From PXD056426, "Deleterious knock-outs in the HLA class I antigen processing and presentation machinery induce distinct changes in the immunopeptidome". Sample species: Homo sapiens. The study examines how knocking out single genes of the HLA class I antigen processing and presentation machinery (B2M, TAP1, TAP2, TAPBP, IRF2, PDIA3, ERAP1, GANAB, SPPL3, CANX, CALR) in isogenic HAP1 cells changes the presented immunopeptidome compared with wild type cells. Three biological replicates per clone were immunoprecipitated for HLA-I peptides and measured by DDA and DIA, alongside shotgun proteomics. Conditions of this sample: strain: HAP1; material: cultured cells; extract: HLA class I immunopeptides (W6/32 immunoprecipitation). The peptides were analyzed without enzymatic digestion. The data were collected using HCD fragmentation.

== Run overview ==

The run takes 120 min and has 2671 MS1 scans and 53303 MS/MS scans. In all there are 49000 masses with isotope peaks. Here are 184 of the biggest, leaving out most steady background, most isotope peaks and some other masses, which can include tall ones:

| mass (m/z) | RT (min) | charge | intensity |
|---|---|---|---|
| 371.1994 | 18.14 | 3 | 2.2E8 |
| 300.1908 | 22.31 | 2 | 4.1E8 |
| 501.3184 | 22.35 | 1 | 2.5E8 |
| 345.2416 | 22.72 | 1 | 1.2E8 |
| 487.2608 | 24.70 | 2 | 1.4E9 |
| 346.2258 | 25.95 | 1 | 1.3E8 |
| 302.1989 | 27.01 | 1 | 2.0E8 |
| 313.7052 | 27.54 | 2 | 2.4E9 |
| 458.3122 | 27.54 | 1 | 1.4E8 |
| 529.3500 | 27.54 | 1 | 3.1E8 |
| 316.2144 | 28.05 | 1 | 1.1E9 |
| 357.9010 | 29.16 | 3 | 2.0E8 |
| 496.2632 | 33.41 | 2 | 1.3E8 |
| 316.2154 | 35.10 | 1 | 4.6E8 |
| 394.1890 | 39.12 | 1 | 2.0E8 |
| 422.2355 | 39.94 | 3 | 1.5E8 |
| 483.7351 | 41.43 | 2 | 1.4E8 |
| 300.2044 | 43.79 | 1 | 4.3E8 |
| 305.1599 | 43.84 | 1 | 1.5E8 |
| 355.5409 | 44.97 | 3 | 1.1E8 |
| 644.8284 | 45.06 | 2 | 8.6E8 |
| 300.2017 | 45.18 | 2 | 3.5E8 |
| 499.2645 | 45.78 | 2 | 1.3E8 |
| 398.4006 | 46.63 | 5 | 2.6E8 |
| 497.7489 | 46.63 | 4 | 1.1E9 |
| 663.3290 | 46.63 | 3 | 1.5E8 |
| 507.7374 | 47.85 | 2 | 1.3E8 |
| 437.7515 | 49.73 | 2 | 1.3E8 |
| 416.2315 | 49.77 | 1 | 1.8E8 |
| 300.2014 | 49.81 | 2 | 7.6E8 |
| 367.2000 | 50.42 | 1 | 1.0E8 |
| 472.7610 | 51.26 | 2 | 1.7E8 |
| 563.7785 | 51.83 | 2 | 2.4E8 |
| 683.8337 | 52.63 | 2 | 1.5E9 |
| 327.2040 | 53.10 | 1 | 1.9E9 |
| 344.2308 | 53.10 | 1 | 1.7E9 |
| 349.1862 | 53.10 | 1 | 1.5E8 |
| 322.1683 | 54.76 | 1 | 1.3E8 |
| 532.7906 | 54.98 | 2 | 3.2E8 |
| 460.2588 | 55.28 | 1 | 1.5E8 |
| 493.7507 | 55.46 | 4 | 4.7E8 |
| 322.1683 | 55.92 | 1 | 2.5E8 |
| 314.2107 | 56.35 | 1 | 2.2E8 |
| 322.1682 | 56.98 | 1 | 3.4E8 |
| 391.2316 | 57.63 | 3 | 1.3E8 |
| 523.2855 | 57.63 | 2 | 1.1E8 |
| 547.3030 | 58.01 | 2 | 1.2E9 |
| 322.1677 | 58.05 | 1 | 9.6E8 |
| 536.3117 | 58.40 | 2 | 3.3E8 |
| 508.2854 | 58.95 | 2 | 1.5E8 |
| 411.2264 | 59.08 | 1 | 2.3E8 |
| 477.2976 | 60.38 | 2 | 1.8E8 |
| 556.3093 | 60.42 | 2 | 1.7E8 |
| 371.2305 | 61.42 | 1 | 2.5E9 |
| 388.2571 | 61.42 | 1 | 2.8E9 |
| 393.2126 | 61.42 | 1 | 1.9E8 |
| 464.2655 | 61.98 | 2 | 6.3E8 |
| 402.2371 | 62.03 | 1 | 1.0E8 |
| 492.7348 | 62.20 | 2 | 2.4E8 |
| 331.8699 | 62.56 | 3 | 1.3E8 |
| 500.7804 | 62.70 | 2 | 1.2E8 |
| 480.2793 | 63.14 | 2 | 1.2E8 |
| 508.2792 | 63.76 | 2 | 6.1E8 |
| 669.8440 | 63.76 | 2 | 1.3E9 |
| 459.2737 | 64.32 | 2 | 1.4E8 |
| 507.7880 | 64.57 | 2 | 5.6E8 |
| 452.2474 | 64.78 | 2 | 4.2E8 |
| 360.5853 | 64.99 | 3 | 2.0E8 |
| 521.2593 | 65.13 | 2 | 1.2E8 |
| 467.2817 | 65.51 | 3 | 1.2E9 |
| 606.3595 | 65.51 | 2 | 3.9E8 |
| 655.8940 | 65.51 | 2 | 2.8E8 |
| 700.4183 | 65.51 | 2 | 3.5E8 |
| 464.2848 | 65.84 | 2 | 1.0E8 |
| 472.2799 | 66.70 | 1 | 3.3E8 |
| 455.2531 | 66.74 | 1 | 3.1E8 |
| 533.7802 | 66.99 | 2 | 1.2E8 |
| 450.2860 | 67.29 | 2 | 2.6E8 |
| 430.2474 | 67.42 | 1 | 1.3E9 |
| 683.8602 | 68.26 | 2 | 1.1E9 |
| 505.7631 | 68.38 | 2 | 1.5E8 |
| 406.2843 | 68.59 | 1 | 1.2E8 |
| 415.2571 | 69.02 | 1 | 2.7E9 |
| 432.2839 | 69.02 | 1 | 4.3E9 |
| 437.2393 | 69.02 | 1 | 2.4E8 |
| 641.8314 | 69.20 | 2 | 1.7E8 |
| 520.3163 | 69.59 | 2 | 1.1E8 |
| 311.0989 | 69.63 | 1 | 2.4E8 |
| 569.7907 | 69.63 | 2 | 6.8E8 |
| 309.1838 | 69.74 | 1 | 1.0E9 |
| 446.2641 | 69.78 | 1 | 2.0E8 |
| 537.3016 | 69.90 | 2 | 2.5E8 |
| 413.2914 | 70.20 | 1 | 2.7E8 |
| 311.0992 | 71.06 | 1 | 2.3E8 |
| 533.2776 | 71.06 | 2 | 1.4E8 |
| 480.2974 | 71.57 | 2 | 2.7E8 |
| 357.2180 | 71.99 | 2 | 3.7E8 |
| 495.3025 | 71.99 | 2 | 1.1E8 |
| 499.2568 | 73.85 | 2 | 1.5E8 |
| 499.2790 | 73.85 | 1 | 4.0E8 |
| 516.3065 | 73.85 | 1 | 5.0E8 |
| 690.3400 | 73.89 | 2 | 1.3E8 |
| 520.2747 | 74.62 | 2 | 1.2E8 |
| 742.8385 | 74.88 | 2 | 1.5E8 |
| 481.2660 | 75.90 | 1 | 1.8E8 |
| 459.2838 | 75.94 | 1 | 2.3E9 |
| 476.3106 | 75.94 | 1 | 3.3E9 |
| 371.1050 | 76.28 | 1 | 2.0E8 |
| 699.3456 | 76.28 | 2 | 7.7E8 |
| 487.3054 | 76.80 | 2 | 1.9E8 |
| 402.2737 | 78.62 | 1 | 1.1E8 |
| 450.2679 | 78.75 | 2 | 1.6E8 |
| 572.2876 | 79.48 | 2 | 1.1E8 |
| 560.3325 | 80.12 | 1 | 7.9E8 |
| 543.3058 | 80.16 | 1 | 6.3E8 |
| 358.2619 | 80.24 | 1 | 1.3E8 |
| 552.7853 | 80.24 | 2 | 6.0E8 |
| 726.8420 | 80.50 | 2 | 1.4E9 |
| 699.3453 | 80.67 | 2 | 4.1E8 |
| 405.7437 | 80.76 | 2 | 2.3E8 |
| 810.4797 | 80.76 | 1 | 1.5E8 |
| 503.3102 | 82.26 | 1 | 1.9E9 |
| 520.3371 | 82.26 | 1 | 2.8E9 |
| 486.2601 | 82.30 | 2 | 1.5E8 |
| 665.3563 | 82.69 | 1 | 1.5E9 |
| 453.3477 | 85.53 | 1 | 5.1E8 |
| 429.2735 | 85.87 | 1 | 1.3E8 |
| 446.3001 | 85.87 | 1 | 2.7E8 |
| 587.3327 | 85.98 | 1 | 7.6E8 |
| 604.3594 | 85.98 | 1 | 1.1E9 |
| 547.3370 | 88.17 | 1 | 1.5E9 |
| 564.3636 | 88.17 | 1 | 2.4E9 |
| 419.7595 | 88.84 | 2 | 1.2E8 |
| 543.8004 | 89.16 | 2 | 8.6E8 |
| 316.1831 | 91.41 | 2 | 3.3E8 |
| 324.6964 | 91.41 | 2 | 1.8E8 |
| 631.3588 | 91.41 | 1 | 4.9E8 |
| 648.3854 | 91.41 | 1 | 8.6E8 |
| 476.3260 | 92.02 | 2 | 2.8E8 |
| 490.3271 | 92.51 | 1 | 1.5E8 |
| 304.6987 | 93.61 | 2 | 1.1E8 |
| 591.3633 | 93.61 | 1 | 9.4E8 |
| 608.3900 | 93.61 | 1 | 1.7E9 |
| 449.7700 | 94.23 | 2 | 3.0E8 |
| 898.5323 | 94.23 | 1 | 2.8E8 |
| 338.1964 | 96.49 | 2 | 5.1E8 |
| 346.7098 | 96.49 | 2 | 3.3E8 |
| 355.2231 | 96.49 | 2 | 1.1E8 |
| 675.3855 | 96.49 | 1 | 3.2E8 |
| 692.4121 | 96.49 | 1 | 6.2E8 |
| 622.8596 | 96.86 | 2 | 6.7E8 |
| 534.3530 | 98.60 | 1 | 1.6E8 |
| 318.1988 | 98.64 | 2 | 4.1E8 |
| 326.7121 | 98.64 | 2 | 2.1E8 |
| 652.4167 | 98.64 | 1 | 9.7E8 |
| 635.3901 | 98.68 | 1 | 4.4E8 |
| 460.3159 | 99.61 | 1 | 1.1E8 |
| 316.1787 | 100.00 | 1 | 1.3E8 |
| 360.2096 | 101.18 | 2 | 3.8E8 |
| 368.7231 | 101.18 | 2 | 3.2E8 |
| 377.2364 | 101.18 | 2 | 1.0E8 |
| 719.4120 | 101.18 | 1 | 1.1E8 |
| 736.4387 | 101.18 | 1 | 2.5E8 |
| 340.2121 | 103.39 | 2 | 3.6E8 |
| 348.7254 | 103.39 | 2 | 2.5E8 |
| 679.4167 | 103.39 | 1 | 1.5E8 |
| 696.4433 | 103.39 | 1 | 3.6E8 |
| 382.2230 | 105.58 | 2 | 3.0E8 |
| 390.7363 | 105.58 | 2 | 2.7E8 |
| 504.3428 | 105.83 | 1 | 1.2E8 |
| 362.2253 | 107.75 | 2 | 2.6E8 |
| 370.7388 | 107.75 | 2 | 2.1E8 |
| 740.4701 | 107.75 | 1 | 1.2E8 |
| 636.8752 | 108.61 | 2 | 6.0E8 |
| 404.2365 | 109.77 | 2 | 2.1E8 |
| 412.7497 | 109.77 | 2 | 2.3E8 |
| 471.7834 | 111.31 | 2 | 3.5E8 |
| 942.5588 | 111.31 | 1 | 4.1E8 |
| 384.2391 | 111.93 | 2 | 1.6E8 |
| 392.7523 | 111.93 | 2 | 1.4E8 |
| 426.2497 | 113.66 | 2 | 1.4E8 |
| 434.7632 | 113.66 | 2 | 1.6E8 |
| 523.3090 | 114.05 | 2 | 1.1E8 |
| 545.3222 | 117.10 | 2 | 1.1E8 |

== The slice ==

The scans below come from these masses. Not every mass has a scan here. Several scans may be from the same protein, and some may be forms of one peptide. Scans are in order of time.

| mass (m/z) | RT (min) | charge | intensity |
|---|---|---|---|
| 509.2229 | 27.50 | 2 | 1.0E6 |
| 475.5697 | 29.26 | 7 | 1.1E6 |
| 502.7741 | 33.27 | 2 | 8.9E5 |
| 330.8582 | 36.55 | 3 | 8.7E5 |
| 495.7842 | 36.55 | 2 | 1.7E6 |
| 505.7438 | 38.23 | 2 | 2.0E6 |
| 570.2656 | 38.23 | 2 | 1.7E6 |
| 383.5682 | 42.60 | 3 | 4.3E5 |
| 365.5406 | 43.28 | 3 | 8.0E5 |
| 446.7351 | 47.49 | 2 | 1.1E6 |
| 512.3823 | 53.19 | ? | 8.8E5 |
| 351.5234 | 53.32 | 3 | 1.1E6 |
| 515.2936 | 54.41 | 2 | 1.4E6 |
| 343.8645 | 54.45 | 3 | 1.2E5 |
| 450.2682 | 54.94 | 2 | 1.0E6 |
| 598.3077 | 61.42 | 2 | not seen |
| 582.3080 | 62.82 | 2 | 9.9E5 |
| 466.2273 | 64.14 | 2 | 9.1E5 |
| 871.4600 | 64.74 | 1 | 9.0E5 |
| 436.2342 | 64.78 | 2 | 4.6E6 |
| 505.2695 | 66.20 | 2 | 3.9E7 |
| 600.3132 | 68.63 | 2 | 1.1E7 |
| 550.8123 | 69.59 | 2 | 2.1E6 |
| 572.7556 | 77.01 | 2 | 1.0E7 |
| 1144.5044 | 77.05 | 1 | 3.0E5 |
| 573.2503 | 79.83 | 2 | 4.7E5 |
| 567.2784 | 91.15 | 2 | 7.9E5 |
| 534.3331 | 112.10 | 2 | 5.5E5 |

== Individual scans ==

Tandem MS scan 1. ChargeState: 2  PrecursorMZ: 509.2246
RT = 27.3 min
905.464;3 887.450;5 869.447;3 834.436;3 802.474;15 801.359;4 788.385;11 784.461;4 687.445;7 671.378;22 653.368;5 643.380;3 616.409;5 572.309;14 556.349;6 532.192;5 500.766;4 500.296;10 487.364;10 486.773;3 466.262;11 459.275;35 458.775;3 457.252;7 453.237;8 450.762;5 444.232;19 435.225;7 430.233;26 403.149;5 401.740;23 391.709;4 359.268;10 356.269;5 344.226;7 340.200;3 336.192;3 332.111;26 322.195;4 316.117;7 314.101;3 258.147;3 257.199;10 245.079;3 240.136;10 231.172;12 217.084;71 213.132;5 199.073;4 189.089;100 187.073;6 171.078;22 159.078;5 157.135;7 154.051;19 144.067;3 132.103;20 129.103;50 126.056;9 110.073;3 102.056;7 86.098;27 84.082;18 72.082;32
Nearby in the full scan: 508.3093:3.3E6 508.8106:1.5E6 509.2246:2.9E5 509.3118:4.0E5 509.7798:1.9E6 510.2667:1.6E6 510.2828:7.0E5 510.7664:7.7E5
Annotation: y1 132.10; y3 340.20; y7 801.36; b2 217.08; b3 332.11; b4 403.15; y3-H2O 322.20; b2-H2O 199.07; b3-H2O 314.10; a2 189.09; internal EDA 316.12; imm(L/I) 86.10; imm(E) 102.06; imm(H) 110.07
Call: SEDAQM[Oxidation]HAL
Confidence: very high, 99%

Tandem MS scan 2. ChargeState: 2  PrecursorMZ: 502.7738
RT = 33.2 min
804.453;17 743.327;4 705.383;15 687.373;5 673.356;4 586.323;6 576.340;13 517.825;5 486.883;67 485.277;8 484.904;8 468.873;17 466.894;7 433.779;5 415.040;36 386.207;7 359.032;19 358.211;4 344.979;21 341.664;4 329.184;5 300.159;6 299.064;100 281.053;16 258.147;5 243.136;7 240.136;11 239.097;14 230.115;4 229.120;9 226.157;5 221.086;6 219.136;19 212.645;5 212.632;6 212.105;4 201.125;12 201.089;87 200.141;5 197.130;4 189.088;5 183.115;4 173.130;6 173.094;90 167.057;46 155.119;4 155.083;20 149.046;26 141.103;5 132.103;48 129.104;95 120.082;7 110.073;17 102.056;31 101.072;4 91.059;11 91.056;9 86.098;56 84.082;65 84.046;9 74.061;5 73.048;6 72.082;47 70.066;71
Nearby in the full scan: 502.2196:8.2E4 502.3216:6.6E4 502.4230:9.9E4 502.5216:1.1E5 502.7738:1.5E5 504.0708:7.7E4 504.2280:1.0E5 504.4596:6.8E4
Annotation: y1 132.10; y2 219.14; y5 576.34; y6 705.38; y7 804.45; b2 201.09; b3 300.16; y2-H2O 201.13; y6-H2O 687.37; a2 173.09; internal KQT 358.21; internal EKQ 386.21; internal VEKQ 485.28; imm(V) 72.08; imm(T) 74.06; imm(E-H2O) 84.05; imm(K-NH3) 84.08; imm(L/I) 86.10; imm(Q) 101.07; imm(E) 102.06
Call: AEVEKQTSL
Confidence: very high, 99%

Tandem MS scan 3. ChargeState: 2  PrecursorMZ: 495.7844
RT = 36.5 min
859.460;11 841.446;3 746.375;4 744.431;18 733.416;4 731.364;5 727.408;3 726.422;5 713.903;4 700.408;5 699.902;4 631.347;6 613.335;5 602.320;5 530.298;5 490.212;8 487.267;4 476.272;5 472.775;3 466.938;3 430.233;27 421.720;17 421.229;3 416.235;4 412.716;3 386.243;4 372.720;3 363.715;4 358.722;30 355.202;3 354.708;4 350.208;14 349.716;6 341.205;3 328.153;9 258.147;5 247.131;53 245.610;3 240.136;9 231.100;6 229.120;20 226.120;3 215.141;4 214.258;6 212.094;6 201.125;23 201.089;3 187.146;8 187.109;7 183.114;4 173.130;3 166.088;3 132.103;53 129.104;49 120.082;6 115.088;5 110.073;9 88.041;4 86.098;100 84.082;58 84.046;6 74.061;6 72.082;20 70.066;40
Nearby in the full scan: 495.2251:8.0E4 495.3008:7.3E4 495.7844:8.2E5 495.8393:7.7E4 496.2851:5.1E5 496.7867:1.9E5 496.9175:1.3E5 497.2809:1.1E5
Annotation: y1 132.10; y2 247.13; y7 733.42; b2 258.15; b3 386.24; b5 530.30; b6 631.35; b7 744.43; b7++ 372.72; b8 859.46; b8++ 430.23; y2-H2O 229.12; b2-H2O 240.14; b6-H2O 613.34; b7-H2O 726.42; b7-NH3 727.41; b7-H2O++ 363.72; b8-H2O 841.45; b8-H2O++ 421.23; b8-NH3++ 421.72; prec-NH3++ 487.27; internal TL-CO 187.15; internal TL 215.14; imm(T) 74.06; imm(E-H2O) 84.05; imm(K-NH3) 84.08; imm(L/I) 86.10; imm(D) 88.04
Call: KEKGSTLDL
Confidence: very high, 99%

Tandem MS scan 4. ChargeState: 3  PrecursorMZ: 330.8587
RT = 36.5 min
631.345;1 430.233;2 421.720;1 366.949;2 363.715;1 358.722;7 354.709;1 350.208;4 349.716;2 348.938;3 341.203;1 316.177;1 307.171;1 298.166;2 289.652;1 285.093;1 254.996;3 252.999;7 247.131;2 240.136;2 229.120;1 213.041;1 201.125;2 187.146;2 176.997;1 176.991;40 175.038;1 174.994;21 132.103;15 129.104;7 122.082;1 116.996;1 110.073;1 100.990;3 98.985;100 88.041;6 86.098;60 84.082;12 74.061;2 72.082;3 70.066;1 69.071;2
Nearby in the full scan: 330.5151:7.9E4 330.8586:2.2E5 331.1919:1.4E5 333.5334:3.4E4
Same neutral mass as scan 3, at another charge and at about the same time. Recurring here: scan 3's b6, b8++, y1 and y2.
Annotation: y1 132.10; y2 247.13; b6 631.35; b6++ 316.18; b8++ 430.23; y2-H2O 229.12; b2-H2O 240.14; b6-H2O++ 307.17; b7-H2O++ 363.72; b8-NH3++ 421.72; imm(T) 74.06; imm(K-NH3) 84.08; imm(L/I) 86.10; imm(D) 88.04
Call: KEKGSTLDL
Confidence: high, 90%

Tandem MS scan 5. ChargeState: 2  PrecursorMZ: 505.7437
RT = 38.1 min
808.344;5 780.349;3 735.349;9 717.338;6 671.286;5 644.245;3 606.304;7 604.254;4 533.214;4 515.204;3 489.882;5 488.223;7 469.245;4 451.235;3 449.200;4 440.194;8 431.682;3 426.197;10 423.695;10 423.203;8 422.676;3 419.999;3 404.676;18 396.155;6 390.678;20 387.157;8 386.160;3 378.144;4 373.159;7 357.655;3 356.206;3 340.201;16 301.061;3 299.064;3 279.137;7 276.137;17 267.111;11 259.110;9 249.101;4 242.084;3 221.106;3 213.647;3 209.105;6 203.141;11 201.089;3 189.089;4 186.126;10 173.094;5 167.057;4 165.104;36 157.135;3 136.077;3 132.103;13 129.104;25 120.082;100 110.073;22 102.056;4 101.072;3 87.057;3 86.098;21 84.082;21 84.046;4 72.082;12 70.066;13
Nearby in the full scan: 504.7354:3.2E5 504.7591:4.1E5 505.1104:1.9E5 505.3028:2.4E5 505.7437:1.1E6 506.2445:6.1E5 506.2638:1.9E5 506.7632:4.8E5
Annotation: y1 132.10; y2 203.14; y3 340.20; y4 469.25; y5 606.30; y6 735.35; b2 276.14; b5 671.29; b6 808.34; b6++ 404.68; b7++ 440.19; y4-H2O 451.24; y6-H2O 717.34; y7-H2O++ 423.20; y7-NH3++ 423.70; b2-NH3 259.11; b7-NH3++ 431.68; a6 780.35; internal HA 209.11; internal EH-H2O 249.10; internal EH 267.11; internal EHE-H2O 378.14; internal EHE 396.16; internal EHEH 533.21; imm(E-H2O) 84.05; imm(L/I) 86.10; imm(Q) 101.07; imm(E) 102.06; imm(H) 110.07; imm(F) 120.08
Call: FQEHEHAL
Confidence: very high, 99%

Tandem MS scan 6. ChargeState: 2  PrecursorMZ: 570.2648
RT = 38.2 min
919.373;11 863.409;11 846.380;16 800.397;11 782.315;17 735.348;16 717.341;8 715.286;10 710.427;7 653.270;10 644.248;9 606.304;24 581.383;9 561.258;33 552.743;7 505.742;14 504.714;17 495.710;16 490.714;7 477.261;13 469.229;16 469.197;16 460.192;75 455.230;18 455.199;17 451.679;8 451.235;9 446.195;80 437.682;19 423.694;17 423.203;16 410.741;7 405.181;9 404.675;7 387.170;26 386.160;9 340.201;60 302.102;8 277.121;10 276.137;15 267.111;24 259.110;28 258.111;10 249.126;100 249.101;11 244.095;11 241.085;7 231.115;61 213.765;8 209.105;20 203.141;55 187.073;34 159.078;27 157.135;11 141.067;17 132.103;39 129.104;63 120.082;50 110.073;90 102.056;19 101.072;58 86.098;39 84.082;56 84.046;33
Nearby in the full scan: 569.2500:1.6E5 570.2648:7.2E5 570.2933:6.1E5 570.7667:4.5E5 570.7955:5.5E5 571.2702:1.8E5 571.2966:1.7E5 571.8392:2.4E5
Compared with scan 5, this peptide measures about 129.04 Da heavier. Recurring here: scan 5's y1, y2, y3, y5 and y6. Moved by the same mass, divided by the ion's charge: that scan's b2 to 405.18 (b3 here), b6++ to 469.20 (b7++ here), b7++ to 504.71 (b8++ here).
Annotation: y1 132.10; y2 203.14; y3 340.20; y5 606.30; y6 735.35; y7 863.41; y8++ 505.74; b2 277.12; b3 405.18; b7++ 469.20; b8++ 504.71; y4-H2O 451.24; y6-H2O 717.34; y7-NH3 846.38; y7-H2O++ 423.20; y7-NH3++ 423.69; b2-H2O 259.11; b3-H2O 387.17; b5-H2O 653.27; b6-H2O 782.32; b7-H2O 919.37; b7-H2O++ 460.19; b8-H2O++ 495.71; a1 102.06; a2 249.13; prec-H2O++ 561.26; internal HA 209.11; internal EH-H2O 249.10; internal QE 258.11; internal EH 267.11; internal FQ 276.14; imm(E-H2O) 84.05; imm(L/I) 86.10; imm(Q) 101.07; imm(H) 110.07; imm(F) 120.08
Call: EFQEHEHAL
Confidence: very high, 99%
Probably co-isolated: GEDQEKIHAL, charge 2, m/z 570.29; its peaks: b2 187.07; b3 302.10; y5 581.38; y6 710.43; b7 800.40

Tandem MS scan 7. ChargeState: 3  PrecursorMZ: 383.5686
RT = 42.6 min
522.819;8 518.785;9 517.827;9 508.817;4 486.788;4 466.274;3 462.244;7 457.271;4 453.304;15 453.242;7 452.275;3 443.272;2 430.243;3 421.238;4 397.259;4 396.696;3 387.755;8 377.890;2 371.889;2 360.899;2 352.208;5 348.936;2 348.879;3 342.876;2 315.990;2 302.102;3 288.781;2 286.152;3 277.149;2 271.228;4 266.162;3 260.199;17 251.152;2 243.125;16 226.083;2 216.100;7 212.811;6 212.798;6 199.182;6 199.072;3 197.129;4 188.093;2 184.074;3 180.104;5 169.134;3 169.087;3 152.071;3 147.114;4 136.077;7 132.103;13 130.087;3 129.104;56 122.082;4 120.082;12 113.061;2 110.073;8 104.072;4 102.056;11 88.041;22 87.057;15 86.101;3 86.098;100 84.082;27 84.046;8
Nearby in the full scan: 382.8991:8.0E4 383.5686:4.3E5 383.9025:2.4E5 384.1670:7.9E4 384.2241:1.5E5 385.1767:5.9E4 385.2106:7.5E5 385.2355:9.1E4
Annotation: y1 132.10; y2 260.20; y7++ 453.30; y8++ 517.83; y8-H2O++ 508.82; b2-H2O 226.08; a1 87.06; a2 216.10; prec-NH3+++ 377.89; imm(E-H2O) 84.05; imm(K-NH3) 84.08; imm(L/I) 86.10; imm(E) 102.06; imm(F) 120.08
Call: NEFRKTIKL
Confidence: very high, 98%

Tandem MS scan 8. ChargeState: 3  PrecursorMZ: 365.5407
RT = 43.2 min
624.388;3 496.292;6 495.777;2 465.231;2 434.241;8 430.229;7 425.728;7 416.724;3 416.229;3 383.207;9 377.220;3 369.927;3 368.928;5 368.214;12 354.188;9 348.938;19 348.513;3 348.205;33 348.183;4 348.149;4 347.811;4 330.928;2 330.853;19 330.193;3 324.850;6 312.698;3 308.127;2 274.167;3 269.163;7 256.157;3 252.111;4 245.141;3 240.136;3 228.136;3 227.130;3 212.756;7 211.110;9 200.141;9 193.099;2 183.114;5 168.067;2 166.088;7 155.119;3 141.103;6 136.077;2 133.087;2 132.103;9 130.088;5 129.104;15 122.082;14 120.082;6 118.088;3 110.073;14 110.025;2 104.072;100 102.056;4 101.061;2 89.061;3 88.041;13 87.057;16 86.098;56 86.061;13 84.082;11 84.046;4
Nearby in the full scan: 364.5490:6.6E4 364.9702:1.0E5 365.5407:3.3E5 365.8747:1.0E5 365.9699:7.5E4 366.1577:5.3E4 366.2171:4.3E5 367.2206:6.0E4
Annotation: y1 132.10; y2 269.16; y3 383.21; y4 496.29; y5 624.39; y5++ 312.70; y6++ 377.22; y7++ 434.24; b2 228.14; y4-NH3++ 240.14; y6-H2O++ 368.21; y7-NH3++ 425.73; b2-NH3 211.11; a1 87.06; a2 200.14; imm(E-H2O) 84.05; imm(K-NH3) 84.08; imm(L/I) 86.10; imm(E) 102.06; imm(H) 110.07
Call: NLNEKINHL
Confidence: very high, 99%

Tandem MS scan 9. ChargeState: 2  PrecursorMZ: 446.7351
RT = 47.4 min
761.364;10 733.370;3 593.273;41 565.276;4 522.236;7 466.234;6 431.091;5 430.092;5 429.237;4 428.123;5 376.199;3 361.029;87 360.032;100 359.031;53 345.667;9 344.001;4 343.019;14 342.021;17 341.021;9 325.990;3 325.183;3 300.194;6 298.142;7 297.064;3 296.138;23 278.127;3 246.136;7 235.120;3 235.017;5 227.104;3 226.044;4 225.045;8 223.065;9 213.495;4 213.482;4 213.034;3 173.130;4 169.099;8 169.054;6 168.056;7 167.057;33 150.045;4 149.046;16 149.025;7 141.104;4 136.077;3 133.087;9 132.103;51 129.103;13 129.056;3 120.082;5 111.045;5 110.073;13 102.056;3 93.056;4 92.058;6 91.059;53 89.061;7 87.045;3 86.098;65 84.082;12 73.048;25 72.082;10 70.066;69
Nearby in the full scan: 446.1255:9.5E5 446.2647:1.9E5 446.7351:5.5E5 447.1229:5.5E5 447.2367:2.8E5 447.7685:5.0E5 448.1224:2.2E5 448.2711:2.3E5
Annotation: y1 132.10; y3 300.19; b3 296.14; b5 522.24; b6 593.27; b7++ 345.67; b8 761.36; b3-H2O 278.13; a6 565.28; a8 733.37; internal PEA 298.14; internal PEAPA 466.23; imm(P) 70.07; imm(L/I) 86.10; imm(E) 102.06; imm(H) 110.07
Call: SAHPEAPAL
Confidence: very high, 99%

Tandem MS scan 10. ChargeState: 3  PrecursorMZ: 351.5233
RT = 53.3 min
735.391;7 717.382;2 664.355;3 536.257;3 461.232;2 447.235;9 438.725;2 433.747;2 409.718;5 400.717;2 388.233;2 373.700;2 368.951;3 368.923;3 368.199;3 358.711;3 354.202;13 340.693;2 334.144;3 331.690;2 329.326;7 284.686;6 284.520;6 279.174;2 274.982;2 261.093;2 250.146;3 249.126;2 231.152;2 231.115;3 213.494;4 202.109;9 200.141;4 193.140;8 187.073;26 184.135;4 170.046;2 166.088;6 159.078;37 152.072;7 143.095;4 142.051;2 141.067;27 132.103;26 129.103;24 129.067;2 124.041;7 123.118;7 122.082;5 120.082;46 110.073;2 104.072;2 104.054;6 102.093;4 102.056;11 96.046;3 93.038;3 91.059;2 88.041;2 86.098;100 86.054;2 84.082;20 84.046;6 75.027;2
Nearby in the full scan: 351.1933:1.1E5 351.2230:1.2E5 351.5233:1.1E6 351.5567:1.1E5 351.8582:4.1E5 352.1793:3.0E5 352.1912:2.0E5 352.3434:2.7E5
Annotation: y1 132.10; y2 279.17; y7++ 433.75; b2 187.07; b8++ 461.23; b4-H2O 368.20; a2 159.08; internal AK 200.14; internal ME 261.09; internal KMEF 536.26; imm(E-H2O) 84.05; imm(K-NH3) 84.08; imm(L/I) 86.10; imm(E) 102.06; imm(M) 104.05; imm(F) 120.08
Call: GEAKKMEFL
Confidence: high, 90%

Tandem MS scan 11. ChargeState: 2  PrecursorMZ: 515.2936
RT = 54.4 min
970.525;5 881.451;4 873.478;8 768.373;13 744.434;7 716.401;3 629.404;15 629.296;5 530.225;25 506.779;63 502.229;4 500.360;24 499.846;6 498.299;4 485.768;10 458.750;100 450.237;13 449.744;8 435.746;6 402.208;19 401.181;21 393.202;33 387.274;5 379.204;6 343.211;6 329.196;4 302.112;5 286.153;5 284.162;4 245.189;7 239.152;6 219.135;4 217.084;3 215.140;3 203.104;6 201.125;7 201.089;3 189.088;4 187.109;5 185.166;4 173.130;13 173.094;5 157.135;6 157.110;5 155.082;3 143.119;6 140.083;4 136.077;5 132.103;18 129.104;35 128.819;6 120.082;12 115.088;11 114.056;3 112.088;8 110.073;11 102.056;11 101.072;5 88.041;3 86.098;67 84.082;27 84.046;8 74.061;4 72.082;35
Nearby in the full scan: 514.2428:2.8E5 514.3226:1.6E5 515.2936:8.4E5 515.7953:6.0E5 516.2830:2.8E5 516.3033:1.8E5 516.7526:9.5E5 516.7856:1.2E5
Annotation: y1 132.10; y2 245.19; y4 500.36; y5 629.40; y6 744.43; y7 873.48; b2 286.15; b3 401.18; b4 530.23; b5 629.30; b6++ 393.20; b7++ 449.74; b6-NH3 768.37; b7-NH3 881.45; a4 502.23; prec-NH3++ 506.78; imm(V) 72.08; imm(E-H2O) 84.05; imm(L/I) 86.10; imm(D) 88.04; imm(E) 102.06; imm(R-NH3) 112.09
Call: REDEVRLL
Confidence: very high, 99%

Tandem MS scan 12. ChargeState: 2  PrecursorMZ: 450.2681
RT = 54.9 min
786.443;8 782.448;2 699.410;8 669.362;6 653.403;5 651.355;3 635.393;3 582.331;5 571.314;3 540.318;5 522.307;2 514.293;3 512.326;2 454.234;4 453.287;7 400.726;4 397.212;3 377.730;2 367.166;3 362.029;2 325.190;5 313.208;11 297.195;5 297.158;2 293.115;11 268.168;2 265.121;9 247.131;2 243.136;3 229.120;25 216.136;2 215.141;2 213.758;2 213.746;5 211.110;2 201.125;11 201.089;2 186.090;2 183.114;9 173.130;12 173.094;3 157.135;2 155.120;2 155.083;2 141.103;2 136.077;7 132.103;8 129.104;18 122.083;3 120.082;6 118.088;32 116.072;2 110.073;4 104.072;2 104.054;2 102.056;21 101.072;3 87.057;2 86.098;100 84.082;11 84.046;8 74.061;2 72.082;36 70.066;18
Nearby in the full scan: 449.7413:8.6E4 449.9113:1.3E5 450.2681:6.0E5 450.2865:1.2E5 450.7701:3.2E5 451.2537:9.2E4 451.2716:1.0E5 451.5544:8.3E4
Annotation: y1 118.09; y2 247.13; y5 514.29; y6 571.31; y7 699.41; y8 786.44; b2 201.13; b6 540.32; b7 653.40; b8 782.45; y2-H2O 229.12; b2-H2O 183.11; b6-H2O 522.31; b7-H2O 635.39; a2 173.13; a6 512.33; internal GP 155.08; internal LE-CO 215.14; internal SK 216.14; internal LE 243.14; internal PGL 268.17; internal GPGL 325.19; internal PGLE 397.21; imm(P) 70.07; imm(V) 72.08; imm(E-H2O) 84.05; imm(K-NH3) 84.08; imm(L/I) 86.10; imm(E) 102.06
Call: LSKGPGLEV
Confidence: very high, 98%

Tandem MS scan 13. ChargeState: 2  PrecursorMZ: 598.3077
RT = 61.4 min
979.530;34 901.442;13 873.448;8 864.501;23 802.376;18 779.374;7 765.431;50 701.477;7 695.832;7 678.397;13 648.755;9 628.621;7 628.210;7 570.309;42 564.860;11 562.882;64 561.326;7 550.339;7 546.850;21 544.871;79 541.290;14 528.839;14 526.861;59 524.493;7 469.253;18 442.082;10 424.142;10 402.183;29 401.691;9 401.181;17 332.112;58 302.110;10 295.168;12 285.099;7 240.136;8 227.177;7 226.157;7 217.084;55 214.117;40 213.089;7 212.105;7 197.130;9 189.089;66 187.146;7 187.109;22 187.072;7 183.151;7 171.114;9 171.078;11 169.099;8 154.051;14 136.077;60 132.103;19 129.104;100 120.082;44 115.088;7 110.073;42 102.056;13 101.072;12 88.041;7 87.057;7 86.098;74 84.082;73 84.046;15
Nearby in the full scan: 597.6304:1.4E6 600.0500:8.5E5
Annotation: y1 132.10; y2 295.17; y4 550.34; y5 678.40; y6 765.43; y7 864.50; y8 979.53; b2 217.08; b3 332.11; b7 802.38; b7++ 401.69; b8 901.44; a2 189.09; a8 873.45; imm(E-H2O) 84.05; imm(L/I) 86.10; imm(D) 88.04; imm(Q) 101.07; imm(E) 102.06; imm(Y) 136.08
Call: SEDVSQRVYL
Confidence: very high, 99%

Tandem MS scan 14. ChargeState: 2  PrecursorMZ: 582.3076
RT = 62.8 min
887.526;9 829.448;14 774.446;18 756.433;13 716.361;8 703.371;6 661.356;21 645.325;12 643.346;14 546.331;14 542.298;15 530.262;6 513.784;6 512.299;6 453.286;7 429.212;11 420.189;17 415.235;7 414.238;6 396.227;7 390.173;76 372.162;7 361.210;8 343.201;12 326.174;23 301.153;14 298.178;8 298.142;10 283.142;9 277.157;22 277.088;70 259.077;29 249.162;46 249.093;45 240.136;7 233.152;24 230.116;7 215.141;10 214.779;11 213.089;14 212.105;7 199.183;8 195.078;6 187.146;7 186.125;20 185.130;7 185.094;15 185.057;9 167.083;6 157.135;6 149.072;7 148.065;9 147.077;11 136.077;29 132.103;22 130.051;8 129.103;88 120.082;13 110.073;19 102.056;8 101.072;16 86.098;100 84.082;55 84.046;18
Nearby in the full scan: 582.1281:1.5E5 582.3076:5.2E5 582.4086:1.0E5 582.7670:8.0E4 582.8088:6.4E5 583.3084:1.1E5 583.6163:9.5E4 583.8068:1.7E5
Annotation: y1 132.10; y2 233.15; y3 361.21; y5 546.33; y6 661.36; y7 774.45; y8 887.53; b2 277.09; b3 390.17; y2-H2O 215.14; y3-H2O 343.20; y6-H2O 643.35; y7-H2O 756.43; b2-CH4SO 213.09; b2-H2O 259.08; b3-CH4SO 326.17; b3-H2O 372.16; a2 249.09; internal GK 186.13; internal QT-H2O 212.11; internal QT 230.12; internal DGK 301.15; internal LDGK 414.24; internal GKQT 415.24; internal DGKQ 429.21; imm(E-H2O) 84.05; imm(K-NH3) 84.08; imm(L/I) 86.10; imm(Q) 101.07; imm(E) 102.06
Call: M[Oxidation]ELLDGKQTL
Confidence: very high, 99%

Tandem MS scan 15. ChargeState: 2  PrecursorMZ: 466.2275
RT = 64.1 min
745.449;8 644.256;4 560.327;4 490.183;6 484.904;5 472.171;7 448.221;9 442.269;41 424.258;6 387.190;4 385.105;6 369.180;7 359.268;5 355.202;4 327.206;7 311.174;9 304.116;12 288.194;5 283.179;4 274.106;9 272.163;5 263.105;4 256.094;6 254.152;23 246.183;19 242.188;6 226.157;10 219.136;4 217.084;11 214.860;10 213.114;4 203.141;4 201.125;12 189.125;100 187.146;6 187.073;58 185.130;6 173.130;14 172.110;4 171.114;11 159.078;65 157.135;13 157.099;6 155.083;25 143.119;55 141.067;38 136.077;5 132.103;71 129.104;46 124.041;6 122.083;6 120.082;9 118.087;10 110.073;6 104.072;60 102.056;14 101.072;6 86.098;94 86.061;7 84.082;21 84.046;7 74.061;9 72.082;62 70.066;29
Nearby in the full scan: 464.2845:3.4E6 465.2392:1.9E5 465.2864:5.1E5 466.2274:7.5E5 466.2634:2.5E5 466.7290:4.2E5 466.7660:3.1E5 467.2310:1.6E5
Annotation: y1 132.10; y2 189.13; y3 288.19; y5 442.27; b2 187.07; b3 274.11; b5 490.18; b7 644.26; y2-H2O 171.11; y4-H2O 327.21; b3-H2O 256.09; b5-H2O 472.17; a2 159.08; internal GV-CO 129.10; internal PG 155.08; internal GV 157.10; internal ES 217.08; internal PGV 254.15; internal SDT 304.12; internal PGVG 311.17; internal TPGV 355.20; imm(P) 70.07; imm(V) 72.08; imm(T) 74.06; imm(E-H2O) 84.05; imm(L/I) 86.10; imm(E) 102.06
Call: GESDTPGVGL
Confidence: very high, 99%

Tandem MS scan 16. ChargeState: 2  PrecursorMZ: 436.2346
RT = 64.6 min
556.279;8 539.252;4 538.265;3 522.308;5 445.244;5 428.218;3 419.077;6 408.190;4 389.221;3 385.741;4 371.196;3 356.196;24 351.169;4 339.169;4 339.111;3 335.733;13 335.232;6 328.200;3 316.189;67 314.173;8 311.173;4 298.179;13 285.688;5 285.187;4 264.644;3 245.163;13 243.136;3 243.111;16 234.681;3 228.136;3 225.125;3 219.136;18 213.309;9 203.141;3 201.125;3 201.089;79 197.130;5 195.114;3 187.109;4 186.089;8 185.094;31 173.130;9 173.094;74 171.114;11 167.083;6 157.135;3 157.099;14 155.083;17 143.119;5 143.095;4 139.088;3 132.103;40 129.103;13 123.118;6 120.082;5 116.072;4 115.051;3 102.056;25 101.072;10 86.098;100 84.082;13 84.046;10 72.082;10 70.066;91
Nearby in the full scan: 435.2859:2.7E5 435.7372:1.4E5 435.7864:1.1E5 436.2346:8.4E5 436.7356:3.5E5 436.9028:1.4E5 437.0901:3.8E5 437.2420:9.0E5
Annotation: y1 132.10; y2 219.14; y3 316.19; b2 201.09; b3 314.17; b4 371.20; b5 428.22; b6 556.28; y2-H2O 201.13; y3-H2O 298.18; b6-H2O 538.27; b6-NH3 539.25; a2 173.09; internal GG 115.05; internal LG-CO 143.12; internal PS-CO 157.10; internal PS-H2O 167.08; internal LG 171.11; internal PS 185.09; internal GQ 186.09; internal EL-H2O 225.13; internal LGG 228.14; internal GGQ 243.11; internal EL 243.14; internal LGGQ 356.20; imm(P) 70.07; imm(E-H2O) 84.05; imm(L/I) 86.10; imm(Q) 101.07; imm(E) 102.06
Call: AELGGQPSL
Confidence: very high, 99%

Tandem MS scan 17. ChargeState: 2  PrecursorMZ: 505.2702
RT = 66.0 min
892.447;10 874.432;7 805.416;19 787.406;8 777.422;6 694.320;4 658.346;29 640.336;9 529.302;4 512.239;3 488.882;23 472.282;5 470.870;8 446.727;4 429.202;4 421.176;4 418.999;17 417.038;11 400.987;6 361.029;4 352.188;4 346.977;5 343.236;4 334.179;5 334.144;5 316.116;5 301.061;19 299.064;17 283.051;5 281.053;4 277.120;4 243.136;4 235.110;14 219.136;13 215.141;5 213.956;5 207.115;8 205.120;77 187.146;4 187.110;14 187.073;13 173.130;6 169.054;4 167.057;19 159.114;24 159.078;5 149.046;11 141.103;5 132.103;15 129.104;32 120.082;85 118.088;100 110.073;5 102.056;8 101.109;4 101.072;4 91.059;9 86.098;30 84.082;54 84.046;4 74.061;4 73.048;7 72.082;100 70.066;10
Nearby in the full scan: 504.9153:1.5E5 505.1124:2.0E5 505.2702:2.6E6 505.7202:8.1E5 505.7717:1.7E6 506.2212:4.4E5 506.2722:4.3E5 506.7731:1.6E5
Annotation: y1 118.09; y2 205.12; y3 352.19; b3 343.24; b4 472.28; b5 529.30; b6 658.35; b7 805.42; b8 892.45; b8++ 446.73; y2-H2O 187.11; y3-H2O 334.18; b6-H2O 640.34; b7-H2O 787.41; b8-H2O 874.43; a1 101.11; a7 777.42; internal EG-CO 159.08; internal EG 187.07; internal TL-CO 187.15; internal FS-CO 207.12; internal TL 215.14; internal FS 235.11; internal LE 243.14; internal EF 277.12; internal EGE 316.12; internal GEF 334.14; internal GEFS 421.18; internal LEGE 429.20; imm(V) 72.08; imm(T) 74.06; imm(E-H2O) 84.05; imm(K-NH3) 84.08; imm(L/I) 86.10; imm(E) 102.06; imm(F) 120.08
Call: KTLEGEFSV
Confidence: very high, 99%

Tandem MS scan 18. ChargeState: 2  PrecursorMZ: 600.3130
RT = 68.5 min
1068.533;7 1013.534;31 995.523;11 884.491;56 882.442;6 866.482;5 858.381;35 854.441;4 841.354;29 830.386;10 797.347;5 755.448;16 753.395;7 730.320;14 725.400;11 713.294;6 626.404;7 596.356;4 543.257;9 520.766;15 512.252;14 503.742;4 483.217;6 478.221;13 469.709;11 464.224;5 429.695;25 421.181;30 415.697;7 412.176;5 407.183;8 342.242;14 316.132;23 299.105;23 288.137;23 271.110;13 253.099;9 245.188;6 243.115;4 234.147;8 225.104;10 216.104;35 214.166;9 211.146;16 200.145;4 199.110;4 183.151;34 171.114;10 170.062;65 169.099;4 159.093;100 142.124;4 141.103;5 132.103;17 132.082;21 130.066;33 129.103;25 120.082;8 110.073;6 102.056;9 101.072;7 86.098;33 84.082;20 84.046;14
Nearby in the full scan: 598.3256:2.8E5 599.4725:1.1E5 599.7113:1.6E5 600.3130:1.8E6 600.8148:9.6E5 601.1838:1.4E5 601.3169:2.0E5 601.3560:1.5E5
Annotation: y1 132.10; y2 245.19; y3 342.24; y5 626.40; y6 755.45; y7 884.49; y8 1013.53; b2 316.13; b5 730.32; b6 858.38; b6++ 429.70; b7++ 478.22; y7-H2O 866.48; y8-H2O 995.52; b5-NH3 713.29; b6-NH3 841.35; b6-NH3++ 421.18; b7-NH3++ 469.71; a2 288.14; a6 830.39; internal PI-CO 183.15; internal PI 211.15; internal EERQ 543.26; imm(E-H2O) 84.05; imm(L/I) 86.10; imm(Q) 101.07; imm(E) 102.06; imm(W) 159.09
Call: WEEERQPIL
Confidence: very high, 99%

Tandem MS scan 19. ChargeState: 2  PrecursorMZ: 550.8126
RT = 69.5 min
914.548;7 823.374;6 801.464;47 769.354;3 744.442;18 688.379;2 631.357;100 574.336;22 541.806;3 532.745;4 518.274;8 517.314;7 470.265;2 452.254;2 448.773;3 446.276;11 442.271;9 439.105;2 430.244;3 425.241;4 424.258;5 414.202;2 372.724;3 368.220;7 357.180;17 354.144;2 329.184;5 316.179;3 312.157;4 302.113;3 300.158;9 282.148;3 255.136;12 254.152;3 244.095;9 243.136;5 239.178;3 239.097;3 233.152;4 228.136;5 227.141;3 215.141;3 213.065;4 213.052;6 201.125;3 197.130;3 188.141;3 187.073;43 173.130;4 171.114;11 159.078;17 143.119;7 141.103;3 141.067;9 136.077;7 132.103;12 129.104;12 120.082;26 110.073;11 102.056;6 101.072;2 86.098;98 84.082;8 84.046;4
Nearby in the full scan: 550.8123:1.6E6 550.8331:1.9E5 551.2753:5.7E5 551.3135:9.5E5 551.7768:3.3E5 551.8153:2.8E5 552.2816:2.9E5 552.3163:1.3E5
Annotation: y1 132.10; y4 446.28; y5 517.31; y6 574.34; y7 631.36; y7++ 316.18; y8 744.44; y8++ 372.72; y9 801.46; y10 914.55; b2 187.07; b3 300.16; b4 357.18; b5 470.27; y10-H2O++ 448.77; b3-H2O 282.15; b5-H2O 452.25; a2 159.08; a4 329.18; a5 442.27; prec-H2O++ 541.81; internal LG-CO 143.12; internal LG 171.11; internal EL-CO 215.14; internal GLG 228.14; internal EL 243.14; imm(E-H2O) 84.05; imm(L/I) 86.10; imm(E) 102.06
Call: GELGLGGAGTRL
Confidence: very high, 98%

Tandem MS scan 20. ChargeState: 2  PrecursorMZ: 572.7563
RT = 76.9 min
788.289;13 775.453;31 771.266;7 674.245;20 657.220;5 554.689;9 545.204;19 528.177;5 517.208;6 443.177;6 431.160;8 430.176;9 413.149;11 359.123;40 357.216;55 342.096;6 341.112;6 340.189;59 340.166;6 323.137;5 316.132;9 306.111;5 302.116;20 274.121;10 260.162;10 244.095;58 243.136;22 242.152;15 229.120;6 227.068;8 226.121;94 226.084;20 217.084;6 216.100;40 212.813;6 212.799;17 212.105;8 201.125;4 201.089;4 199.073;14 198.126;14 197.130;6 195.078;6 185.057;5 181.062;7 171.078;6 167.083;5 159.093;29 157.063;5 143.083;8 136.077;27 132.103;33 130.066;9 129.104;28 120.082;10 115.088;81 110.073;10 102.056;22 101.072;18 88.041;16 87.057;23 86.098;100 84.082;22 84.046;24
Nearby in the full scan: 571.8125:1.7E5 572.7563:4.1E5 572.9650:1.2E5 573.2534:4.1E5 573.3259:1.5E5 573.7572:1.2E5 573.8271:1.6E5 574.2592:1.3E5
Annotation: y1 132.10; y2 260.16; y3 357.22; b2 244.10; b3 359.12; b4 545.20; b5 674.25; b6 788.29; y2-H2O 242.15; y2-NH3 243.14; y3-NH3 340.19; b2-H2O 226.08; b2-NH3 227.07; b3-H2O 341.11; b3-NH3 342.10; b4-NH3 528.18; b5-NH3 657.22; b6-NH3 771.27; a1 87.06; a2 216.10; a4 517.21; internal PQ-CO 198.13; internal NP 212.11; internal PQ 226.12; internal DW-CO 274.12; internal DW 302.12; internal WE 316.13; internal NPQ 340.17; internal EDW-H2O 413.15; internal WEN 430.18; internal EDW 431.16; imm(E-H2O) 84.05; imm(L/I) 86.10; imm(D) 88.04; imm(Q) 101.07; imm(E) 102.06; imm(W) 159.09
Call: NEDWENPQL
Confidence: very high, 99%

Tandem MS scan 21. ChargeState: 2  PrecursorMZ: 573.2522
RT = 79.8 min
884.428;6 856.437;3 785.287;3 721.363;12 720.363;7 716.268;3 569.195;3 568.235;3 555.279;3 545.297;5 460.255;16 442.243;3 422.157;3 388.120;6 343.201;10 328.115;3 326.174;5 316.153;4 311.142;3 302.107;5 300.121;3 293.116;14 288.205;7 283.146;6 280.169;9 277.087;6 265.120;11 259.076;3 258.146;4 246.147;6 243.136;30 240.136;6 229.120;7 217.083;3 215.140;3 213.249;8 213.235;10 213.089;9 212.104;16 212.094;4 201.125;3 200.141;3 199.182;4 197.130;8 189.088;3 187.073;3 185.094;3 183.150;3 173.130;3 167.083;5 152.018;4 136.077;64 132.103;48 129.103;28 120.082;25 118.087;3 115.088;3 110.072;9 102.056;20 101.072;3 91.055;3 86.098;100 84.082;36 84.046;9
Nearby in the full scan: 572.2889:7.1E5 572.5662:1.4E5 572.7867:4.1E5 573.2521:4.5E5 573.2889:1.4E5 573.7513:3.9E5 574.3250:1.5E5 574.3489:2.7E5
Annotation: y1 132.10; y2 246.15; y3 343.20; b2 293.12; b3 422.16; b4 569.20; b5 716.27; y2-NH3 229.12; y3-NH3 326.17; b6-H2O 785.29; a2 265.12; internal SP-H2O 167.08; internal SP 185.09; internal PN 212.10; internal EM[Oxidation]-H2O 259.08; internal EM[Oxidation] 277.09; imm(E-H2O) 84.05; imm(L/I) 86.10; imm(E) 102.06; imm(F) 120.08; imm(Y) 136.08
Call: YEEM[Oxidation]FSPNI
Confidence: very high, 99%

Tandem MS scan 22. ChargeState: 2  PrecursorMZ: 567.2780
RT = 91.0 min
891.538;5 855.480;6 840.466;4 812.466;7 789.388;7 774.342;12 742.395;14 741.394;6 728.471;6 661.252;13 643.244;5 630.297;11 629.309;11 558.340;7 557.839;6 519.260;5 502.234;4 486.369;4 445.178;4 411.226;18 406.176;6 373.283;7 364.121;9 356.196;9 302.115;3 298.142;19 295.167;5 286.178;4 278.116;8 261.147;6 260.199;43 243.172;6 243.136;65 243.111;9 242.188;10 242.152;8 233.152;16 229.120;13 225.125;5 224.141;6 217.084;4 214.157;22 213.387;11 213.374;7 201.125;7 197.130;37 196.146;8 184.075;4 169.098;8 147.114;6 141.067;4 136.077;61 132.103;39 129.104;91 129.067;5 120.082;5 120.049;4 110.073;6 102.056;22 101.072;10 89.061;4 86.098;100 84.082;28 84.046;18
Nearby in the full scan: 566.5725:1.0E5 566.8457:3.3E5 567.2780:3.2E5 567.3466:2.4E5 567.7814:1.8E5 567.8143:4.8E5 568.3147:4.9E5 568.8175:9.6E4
Annotation: y1 132.10; y2 261.15; b2 217.08; b3 364.12; b6 661.25; b7 774.34; y2-H2O 243.14; b6-H2O 643.24; internal PAE 298.14; internal PAEI 411.23; internal EM[Oxidation]PA 445.18; imm(E-H2O) 84.05; imm(L/I) 86.10; imm(E) 102.06
Call: SEM[Oxidation]PAEIVEL
Confidence: very high, 99%

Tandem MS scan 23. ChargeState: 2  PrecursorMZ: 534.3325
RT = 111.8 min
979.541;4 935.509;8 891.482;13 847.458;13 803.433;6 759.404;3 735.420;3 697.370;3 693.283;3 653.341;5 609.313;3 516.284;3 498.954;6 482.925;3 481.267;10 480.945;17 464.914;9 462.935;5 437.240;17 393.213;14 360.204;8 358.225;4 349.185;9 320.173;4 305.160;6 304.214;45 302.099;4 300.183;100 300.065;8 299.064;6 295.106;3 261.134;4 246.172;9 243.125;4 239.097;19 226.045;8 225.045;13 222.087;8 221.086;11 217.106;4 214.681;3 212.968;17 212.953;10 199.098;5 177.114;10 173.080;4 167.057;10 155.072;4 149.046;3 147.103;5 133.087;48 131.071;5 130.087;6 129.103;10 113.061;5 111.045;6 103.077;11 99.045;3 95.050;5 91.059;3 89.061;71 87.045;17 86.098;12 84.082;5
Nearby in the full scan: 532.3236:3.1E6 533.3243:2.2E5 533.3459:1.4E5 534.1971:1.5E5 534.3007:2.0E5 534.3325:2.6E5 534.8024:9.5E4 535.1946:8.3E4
Annotation: -
Call: no peptide assigned

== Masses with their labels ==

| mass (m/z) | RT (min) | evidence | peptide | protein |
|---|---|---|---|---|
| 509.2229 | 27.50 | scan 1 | SEDAQM[Oxidation]HAL | SESN1 |
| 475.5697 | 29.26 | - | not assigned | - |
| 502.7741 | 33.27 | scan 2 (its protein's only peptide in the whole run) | AEVEKQTSL | CLPX (rests on one peptide) |
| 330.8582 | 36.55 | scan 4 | KEKGSTLDL | SCD |
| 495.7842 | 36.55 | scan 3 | KEKGSTLDL | SCD |
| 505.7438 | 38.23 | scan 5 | FQEHEHAL | RBM28 |
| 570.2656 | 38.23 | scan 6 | EFQEHEHAL | RBM28 |
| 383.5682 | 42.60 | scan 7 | NEFRKTIKL | AMMECR1 |
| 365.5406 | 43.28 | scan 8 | NLNEKINHL | RAD21 |
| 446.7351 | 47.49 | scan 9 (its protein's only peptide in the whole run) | SAHPEAPAL | HEY1 (rests on one peptide) |
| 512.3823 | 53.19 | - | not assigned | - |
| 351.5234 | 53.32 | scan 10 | GEAKKMEFL | INTS11 |
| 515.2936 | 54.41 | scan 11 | REDEVRLL | NUP107 |
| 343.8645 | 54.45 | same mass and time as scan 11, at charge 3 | REDEVRLL | NUP107 |
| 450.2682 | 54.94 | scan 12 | LSKGPGLEV | FHOD1 |
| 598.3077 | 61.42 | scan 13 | SEDVSQRVYL | MADD |
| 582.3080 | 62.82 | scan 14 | M[Oxidation]ELLDGKQTL | NCAPD2 |
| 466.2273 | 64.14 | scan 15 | GESDTPGVGL | PLEKHG4 |
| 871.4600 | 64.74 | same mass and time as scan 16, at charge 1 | AELGGQPSL | PLEKHG4 |
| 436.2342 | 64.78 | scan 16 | AELGGQPSL | PLEKHG4 |
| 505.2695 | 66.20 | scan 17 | KTLEGEFSV | YY1 (or a close relative) |
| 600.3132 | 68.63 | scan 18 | WEEERQPIL | NCAPD2 |
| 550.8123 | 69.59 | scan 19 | GELGLGGAGTRL | AMMECR1 |
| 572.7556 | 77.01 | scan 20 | NEDWENPQL | CCNB2 |
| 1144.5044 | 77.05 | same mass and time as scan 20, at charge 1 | NEDWENPQL | CCNB2 |
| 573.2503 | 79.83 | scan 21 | YEEM[Oxidation]FSPNI | CCNB2 |
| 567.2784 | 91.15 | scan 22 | SEM[Oxidation]PAEIVEL | YY1 |
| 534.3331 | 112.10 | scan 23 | not assigned | - |

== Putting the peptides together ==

- Scans 5 and 6: 2 peptides of RNA-binding protein 28 (RBM28, Q9NW13). These scans cover residues 546-554 of its 759 residues.
- Scans 7 and 19: 2 peptides of Nuclear protein AMMECR1 (AMMECR1, Q9Y4X0). These scans cover residues 42-53 and 286-294 of its 333 residues.
- Scans 14 and 18: 2 peptides of Condensin complex subunit 1 (NCAPD2, Q15021). These scans cover residues 162-170 and 1002-1011 of its 1401 residues.
- Scans 15 and 16: 2 peptides of Puratrophin-1 (PLEKHG4, Q58EX7). These scans cover residues 118-127 and 1143-1151 of its 1191 residues.
- Scans 17 and 22: 2 peptides of Transcriptional repressor protein YY1 (YY1, P25490). These scans cover residues 14-23 and 213-221 of its 414 residues. 1 of the peptides could also come from a close relative.
- Scans 20 and 21: 2 peptides of G2/mitotic-specific cyclin-B2 (CCNB2, O95067). These scans cover residues 122-130 and 222-230 of its 398 residues.